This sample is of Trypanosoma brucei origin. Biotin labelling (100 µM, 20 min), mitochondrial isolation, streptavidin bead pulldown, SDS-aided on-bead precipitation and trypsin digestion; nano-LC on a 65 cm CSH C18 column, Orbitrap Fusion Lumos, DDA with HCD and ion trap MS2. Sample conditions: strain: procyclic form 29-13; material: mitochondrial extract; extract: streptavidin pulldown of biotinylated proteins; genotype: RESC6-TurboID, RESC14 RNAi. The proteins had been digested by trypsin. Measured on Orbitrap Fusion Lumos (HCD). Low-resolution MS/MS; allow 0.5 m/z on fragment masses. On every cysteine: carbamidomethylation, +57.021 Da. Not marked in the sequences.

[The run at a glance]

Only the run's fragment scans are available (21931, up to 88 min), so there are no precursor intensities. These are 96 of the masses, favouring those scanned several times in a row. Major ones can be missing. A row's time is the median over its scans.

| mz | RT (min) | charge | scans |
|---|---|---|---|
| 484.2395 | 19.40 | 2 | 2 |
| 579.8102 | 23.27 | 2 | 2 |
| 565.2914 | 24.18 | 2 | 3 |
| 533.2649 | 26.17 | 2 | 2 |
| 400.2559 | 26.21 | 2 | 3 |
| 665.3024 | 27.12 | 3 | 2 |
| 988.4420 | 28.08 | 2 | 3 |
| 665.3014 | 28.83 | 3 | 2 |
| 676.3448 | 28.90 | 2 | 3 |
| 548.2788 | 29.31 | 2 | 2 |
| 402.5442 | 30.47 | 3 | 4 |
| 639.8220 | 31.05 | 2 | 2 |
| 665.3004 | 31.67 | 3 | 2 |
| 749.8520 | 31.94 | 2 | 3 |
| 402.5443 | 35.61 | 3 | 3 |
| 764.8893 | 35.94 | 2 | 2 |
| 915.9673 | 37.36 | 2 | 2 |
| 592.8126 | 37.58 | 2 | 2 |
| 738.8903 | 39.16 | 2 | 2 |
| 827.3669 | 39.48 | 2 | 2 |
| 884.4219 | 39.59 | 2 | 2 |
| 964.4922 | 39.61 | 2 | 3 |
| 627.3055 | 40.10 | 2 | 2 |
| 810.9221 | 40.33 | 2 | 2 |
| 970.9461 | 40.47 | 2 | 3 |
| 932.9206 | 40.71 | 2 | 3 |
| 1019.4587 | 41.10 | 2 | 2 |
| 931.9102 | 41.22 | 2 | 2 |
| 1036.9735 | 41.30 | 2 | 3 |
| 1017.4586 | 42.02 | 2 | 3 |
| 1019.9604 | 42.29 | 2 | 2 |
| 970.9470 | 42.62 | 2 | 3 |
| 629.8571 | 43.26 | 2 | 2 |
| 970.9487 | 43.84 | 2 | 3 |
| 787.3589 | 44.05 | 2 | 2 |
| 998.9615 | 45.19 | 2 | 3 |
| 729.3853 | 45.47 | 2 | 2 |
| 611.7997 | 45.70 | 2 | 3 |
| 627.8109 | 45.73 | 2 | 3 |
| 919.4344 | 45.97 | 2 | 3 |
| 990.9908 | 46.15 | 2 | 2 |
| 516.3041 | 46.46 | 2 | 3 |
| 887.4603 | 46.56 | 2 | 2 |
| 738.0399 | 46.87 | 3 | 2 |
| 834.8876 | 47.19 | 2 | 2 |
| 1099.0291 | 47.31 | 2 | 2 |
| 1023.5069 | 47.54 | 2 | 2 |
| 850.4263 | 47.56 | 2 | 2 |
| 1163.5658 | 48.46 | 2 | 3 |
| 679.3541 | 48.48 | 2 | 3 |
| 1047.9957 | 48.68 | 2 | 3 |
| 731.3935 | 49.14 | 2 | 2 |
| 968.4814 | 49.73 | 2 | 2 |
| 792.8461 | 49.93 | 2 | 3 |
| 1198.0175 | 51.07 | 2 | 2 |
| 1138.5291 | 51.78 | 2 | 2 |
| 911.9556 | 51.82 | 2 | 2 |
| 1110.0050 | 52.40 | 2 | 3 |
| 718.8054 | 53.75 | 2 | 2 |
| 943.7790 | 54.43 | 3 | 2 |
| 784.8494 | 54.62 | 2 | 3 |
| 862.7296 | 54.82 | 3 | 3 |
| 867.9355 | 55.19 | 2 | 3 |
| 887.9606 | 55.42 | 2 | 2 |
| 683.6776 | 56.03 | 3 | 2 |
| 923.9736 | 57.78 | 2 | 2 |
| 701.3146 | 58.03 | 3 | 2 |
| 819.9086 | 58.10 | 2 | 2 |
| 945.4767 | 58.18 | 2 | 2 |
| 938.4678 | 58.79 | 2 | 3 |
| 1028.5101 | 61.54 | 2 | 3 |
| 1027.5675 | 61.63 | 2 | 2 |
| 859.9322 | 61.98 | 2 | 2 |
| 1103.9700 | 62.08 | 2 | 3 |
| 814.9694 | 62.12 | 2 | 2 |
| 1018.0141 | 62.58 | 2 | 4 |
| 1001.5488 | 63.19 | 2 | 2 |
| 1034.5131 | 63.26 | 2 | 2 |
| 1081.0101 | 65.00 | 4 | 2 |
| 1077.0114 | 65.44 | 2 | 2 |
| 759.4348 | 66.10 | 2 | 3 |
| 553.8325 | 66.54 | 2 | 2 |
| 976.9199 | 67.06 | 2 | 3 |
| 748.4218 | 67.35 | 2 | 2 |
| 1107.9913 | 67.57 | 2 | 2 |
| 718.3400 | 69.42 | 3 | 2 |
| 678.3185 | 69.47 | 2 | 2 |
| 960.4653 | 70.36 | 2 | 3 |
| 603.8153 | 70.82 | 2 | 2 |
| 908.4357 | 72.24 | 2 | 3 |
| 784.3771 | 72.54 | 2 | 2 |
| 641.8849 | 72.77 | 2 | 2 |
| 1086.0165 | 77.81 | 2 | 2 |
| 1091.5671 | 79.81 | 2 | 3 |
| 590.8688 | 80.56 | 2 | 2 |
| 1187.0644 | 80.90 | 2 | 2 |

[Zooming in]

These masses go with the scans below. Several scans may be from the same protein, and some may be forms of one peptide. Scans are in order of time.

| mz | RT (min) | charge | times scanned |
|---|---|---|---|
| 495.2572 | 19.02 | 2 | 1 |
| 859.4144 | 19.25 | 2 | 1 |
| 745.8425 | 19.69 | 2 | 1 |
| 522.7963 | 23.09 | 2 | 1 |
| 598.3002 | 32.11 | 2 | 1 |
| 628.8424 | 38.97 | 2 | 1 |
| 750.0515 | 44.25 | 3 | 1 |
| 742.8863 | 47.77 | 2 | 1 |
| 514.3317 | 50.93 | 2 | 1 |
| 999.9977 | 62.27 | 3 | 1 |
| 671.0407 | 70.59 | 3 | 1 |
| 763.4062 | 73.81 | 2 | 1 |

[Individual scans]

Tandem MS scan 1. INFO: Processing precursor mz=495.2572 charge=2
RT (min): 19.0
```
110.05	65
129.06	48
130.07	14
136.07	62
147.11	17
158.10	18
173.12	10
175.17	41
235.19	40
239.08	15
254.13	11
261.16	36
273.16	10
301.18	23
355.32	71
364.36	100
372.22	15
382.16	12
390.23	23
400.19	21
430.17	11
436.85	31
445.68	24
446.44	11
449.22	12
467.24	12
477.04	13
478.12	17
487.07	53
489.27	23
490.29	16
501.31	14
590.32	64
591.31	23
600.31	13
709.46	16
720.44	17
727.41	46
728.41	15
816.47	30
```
Annotated peaks:
  147.11 y1
  261.16 y3
  390.23 y4
  489.27 y5
  590.32 y6
  727.41 y7
  364.36 y7^2
  445.68 y8^2
  400.19 b3
  501.31 b4
  600.31 b5
  129.06 y1-H2O
  382.16 b3-H2O
  235.19 a2
  372.22 a3
  487.07 precursor-NH3^2
  110.05 H immonium
  136.07 Y immonium
  591.31 y6 M+1
  728.41 y7 M+1
Top candidate: VYHTVEGGK
Posterior probability: 99%
Protein: Uncharacterized protein (Tb11.02.4120, Q385E4)

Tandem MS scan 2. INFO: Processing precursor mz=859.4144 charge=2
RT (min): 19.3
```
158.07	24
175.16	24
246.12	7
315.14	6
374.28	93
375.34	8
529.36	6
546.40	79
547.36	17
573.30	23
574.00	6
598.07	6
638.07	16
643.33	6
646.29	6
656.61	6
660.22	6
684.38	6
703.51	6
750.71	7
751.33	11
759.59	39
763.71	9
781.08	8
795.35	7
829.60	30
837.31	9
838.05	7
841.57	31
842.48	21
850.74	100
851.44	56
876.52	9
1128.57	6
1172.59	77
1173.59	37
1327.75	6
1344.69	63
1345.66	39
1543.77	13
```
Annotated peaks:
  175.16 y1
  246.12 y2
  374.28 y3
  546.40 y5
  876.52 y8
  638.07 y11^2
  759.59 y13^2
  315.14 b3
  573.30 b5
  842.48 b7
  1172.59 b10
  1344.69 b12
  1543.77 b14
  158.07 y1-NH3
  643.33 y6-H2O
  1128.57 y10-NH3
  1327.75 b12-NH3
  850.74 precursor-H2O^2
  375.34 y3 M+1
  547.36 y5 M+1
  1173.59 b10 M+1
  1345.66 b12 M+1
Top candidate: AENEELRNTDGDKAR
Posterior probability: 99%
Protein: Flagellar attachment zone protein 1 conserved domain-containing protein (Tb07.28B13.760, Q57WE8)

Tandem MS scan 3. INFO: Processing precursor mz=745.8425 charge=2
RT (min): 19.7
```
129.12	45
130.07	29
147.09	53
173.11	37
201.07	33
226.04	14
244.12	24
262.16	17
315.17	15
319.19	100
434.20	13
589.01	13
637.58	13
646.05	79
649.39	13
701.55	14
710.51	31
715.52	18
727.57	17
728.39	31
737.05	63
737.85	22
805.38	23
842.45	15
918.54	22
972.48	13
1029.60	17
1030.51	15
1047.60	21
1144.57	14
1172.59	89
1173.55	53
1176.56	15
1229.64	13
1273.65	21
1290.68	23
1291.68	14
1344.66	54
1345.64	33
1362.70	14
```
Against scan 2, the neutral mass is about 227.14 Da lighter. The peaks in common include scan 2's b3, b7, b10 and b12. Moved by the same mass, divided by the ion's charge: that scan's y3 to 147.09 (y1 here), y5 to 319.19 (y3 here), y8 to 649.39 (y6 here), y13^2 to 646.05 (y11^2 here).
Annotated peaks:
  147.09 y1
  262.16 y2
  319.19 y3
  434.20 y4
  649.39 y6
  805.38 y7
  918.54 y8
  1047.60 y9
  1176.56 y10
  589.01 y10^2
  1290.68 y11
  646.05 y11^2
  710.51 y12^2
  201.07 b2
  315.17 b3
  842.45 b7
  1172.59 b10
  1229.64 b11
  1344.66 b12
  129.12 y1-H2O
  244.12 y2-H2O
  1273.65 y11-NH3
  701.55 y12-H2O^2
  173.11 a2
  1144.57 a10
  1029.60 y9-H2O or a9
  737.05 precursor-H2O^2
  1173.55 b10 M+1
  1291.68 y11 M+1
  1345.64 b12 M+1
Top candidate: AENEELRNTDGDK
Posterior probability: 99%
Protein: Flagellar attachment zone protein 1 conserved domain-containing protein (Tb07.28B13.760, Q57WE8)

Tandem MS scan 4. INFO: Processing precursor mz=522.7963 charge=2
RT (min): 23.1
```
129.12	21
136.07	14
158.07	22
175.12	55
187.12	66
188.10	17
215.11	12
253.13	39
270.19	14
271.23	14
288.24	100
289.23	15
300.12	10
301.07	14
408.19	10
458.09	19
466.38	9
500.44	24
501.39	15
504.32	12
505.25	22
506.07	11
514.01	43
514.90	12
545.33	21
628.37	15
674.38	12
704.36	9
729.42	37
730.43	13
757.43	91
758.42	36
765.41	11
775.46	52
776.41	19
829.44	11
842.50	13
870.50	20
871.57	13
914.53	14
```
Annotated peaks:
  175.12 y1
  288.24 y2
  545.33 y4
  674.38 y5
  775.46 y6
  466.38 y7^2
  270.19 b2
  500.44 b4
  628.37 b5
  757.43 b6
  870.50 b7
  158.07 y1-NH3
  271.23 y2-NH3
  914.53 y7-NH3
  253.13 b2-NH3
  842.50 a7
  514.01 precursor-H2O^2
  758.42 b6 M+1
  776.41 y6 M+1
  871.57 b7 M+1
Top candidate: LRTEQELR
Posterior probability: 99%
Protein: Uncharacterized protein (Tb10.61.2220, Q388F3)

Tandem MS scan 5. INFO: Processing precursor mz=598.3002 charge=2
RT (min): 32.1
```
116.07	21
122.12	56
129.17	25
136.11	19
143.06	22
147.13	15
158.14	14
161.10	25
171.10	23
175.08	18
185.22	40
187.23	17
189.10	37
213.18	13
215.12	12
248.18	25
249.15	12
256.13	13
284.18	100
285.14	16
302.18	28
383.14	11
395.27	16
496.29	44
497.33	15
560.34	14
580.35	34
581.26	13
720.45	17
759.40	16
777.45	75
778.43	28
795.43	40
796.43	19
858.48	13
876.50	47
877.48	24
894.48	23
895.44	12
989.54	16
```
Annotated peaks: no ion series assigned
Top candidate: unidentified

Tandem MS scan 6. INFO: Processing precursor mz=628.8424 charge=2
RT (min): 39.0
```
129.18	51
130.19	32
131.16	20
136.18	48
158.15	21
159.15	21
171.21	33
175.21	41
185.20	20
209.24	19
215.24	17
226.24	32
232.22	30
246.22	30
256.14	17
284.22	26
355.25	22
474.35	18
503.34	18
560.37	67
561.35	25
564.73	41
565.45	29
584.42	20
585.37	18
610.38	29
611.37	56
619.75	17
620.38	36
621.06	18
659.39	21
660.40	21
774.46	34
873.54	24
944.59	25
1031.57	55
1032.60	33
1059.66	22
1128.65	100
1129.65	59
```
Annotated peaks:
  175.21 y1
  232.22 y2
  474.35 y4
  660.40 y5
  774.46 y6
  873.54 y7
  944.59 y8
  1031.57 y9
  1128.65 y10
  564.73 y10^2
  226.24 b2
  158.15 y1-NH3
  215.24 y2-NH3
  209.24 b2-NH3
  619.75 precursor-H2O^2
  159.15 W immonium
  1032.60 y9 M+1
  1129.65 y10 M+1
Top candidate: KPSAVNWIEGR
Posterior probability: 99%
Protein: 3-hydroxy-3-methylglutaryl coenzyme A reductase (Tb06.26G9.610, Q587C0)

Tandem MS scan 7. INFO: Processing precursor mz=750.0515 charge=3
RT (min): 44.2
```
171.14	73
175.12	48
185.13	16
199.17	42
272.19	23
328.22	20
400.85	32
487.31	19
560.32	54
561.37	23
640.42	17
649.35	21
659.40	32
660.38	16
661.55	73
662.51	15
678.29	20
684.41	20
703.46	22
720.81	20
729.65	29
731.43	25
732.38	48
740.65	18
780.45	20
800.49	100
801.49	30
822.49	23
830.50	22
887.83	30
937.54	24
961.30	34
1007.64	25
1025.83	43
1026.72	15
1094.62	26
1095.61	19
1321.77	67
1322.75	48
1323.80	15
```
Annotated peaks:
  175.12 y1
  487.31 y4
  703.46 y6
  800.49 y7
  400.85 y7^2
  937.54 y8
  1321.77 y12
  661.55 y12^2
  780.45 y14^2
  887.83 y16^2
  961.30 y17^2
  1025.83 y18^2
  684.41 y18^3
  199.17 b2
  328.22 b3
  649.35 b18^3
  171.14 a2
  801.49 y7 M+1
  1322.75 y12 M+1
Top candidate: VVEFDVTHPSSIHPSEIAQR
Posterior probability: 99%
Protein: Flagellar attachment zone protein 1 conserved domain-containing protein (Tb07.28B13.760, Q57WE8)

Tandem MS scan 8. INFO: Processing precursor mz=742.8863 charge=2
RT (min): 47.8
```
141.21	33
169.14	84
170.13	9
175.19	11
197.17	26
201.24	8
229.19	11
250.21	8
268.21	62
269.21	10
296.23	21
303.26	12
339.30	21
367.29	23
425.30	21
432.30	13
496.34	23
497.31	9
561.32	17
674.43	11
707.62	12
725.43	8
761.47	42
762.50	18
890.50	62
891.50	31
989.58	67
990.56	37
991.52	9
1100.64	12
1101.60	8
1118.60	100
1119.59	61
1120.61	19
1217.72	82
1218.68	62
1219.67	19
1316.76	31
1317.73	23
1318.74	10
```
Annotated peaks:
  175.19 y1
  303.26 y3
  432.30 y4
  561.32 y5
  674.43 y6
  761.47 y7
  890.50 y8
  989.58 y9
  1118.60 y10
  1217.72 y11
  1316.76 y12
  707.62 y13^2
  169.14 b2
  268.21 b3
  367.29 b4
  496.34 b5
  1100.64 y10-H2O
  250.21 b3-H2O
  141.21 a2
  339.30 a4
  497.31 b5 M+1
  762.50 y7 M+1
  891.50 y8 M+1
  990.56 y9 M+1
  1119.59 y10 M+1
  1218.68 y11 M+1
  1317.73 y12 M+1
Top candidate: APVVEVESLEEAGR
Posterior probability: 99%
Protein: 3-hydroxy-3-methylglutaryl coenzyme A reductase (Tb06.26G9.610, Q587C0)

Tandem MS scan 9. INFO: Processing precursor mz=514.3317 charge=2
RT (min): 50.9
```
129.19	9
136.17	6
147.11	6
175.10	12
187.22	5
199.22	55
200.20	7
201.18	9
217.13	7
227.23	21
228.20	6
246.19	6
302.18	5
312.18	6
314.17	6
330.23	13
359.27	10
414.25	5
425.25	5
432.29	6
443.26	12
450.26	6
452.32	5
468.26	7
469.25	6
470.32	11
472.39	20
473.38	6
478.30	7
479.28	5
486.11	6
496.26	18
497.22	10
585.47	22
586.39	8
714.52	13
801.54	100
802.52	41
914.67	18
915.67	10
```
Annotated peaks:
  175.10 y1
  246.19 y2
  359.27 y3
  472.39 y4
  585.47 y5
  714.52 y6
  801.54 y7
  914.67 y8
  227.23 b2
  314.17 b3
  443.26 b4
  425.25 b4-H2O
  199.22 a2
  473.38 y4 M+1
  586.39 y5 M+1
  802.52 y7 M+1
  915.67 y8 M+1
Top candidate: ILSEIIIAR
Posterior probability: 99%
Protein: Lanosterol 14-alpha-demethylase (Tb11.02.4080, Q385E8)

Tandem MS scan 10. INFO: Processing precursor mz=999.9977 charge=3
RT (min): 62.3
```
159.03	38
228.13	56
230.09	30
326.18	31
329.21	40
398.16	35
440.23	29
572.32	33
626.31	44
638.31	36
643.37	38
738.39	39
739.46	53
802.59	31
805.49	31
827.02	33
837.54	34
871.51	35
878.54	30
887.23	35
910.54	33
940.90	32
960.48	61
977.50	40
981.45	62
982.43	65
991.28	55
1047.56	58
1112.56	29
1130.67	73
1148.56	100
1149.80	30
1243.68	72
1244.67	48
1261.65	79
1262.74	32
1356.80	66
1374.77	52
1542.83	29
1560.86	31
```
Annotated peaks: no ion series assigned
Top candidate: no peptide assigned

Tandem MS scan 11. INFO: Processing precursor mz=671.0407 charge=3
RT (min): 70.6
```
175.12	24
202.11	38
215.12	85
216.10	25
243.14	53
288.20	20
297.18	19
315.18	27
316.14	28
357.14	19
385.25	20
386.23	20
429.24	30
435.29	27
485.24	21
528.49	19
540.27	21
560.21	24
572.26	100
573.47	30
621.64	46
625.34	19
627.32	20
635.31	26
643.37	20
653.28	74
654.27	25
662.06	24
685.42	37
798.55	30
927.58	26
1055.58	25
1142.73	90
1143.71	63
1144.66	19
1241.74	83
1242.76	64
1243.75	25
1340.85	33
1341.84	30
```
Annotated peaks:
  175.12 y1
  288.20 y2
  435.29 y3
  572.26 y4
  685.42 y5
  798.55 y6
  927.58 y7
  1055.58 y8
  528.49 y8^2
  1142.73 y9
  1241.74 y10
  621.64 y10^2
  1340.85 y11
  243.14 b2
  357.14 b3
  662.06 y11-H2O^2
  540.27 b5-H2O
  653.28 b6-H2O
  215.12 a2
  643.37 a6
  654.27 b6-H2O M+1
  1143.71 y9 M+1
  1242.76 y10 M+1
  1341.84 y11 M+1
Top candidate: LENSNLVVSQELLHFLR
Posterior probability: 99%
Protein: Uncharacterized protein (Tb09.211.3230, Q38DI3)

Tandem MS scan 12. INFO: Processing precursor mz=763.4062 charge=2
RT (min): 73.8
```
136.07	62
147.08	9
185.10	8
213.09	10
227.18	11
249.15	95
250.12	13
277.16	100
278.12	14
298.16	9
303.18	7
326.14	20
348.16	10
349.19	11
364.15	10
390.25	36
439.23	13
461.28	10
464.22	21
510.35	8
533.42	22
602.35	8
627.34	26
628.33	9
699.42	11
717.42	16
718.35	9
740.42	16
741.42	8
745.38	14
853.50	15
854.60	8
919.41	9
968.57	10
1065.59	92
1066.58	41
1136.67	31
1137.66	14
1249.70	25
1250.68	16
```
Annotated peaks:
  147.08 y1
  349.19 y3
  464.22 y4
  627.34 y5
  740.42 y6
  853.50 y7
  968.57 y8
  1065.59 y9
  533.42 y9^2
  1136.67 y10
  1249.70 y11
  277.16 b2
  390.25 b3
  461.28 b4
  249.15 a2
  628.33 y5 M+1
  741.42 y6 M+1
  854.60 y7 M+1
  1066.58 y9 M+1
  1137.66 y10 M+1
  1250.68 y11 M+1
Top candidate: YLLAPDLLYDMAK
Posterior probability: 99%
Protein: Uncharacterized protein (Tb07.5F10.330, Q57UQ0)

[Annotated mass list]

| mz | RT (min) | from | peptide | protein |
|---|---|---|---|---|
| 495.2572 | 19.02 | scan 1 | VYHTVEGGK | Uncharacterized protein (Q385E4) |
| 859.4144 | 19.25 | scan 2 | AENEELRNTDGDKAR | Tb07.28B13.760 |
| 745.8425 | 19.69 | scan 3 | AENEELRNTDGDK | Tb07.28B13.760 |
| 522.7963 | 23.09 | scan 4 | LRTEQELR | Uncharacterized protein (Q388F3) |
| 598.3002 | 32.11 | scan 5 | unlabelled | - |
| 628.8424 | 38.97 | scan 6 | KPSAVNWIEGR | Tb06.26G9.610 |
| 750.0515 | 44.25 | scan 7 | VVEFDVTHPSSIHPSEIAQR | Tb07.28B13.760 |
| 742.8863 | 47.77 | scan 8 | APVVEVESLEEAGR | Tb06.26G9.610 |
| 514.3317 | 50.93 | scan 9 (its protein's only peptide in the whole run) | ILSEIIIAR | Lanosterol 14-alpha-demethylase (Q385E8) (rests on one peptide) |
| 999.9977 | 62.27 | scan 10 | unlabelled | - |
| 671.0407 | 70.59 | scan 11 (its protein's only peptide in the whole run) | LENSNLVVSQELLHFLR | Uncharacterized protein (Q38DI3) (rests on one peptide) |
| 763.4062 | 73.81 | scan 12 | YLLAPDLLYDMAK | Tb07.5F10.330 |

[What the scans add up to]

- Scans 2, 3 and 7: 3 peptides of Flagellar attachment zone protein 1 conserved domain-containing protein (Tb07.28B13.760, Q57WE8). These scans cover residues 969-983 and 2136-2155 of its 4334 residues.
- Scans 6 and 8: 2 peptides of 3-hydroxy-3-methylglutaryl coenzyme A reductase (Tb06.26G9.610, Q587C0). These scans cover residues 157-170 and 256-266 of its 434 residues.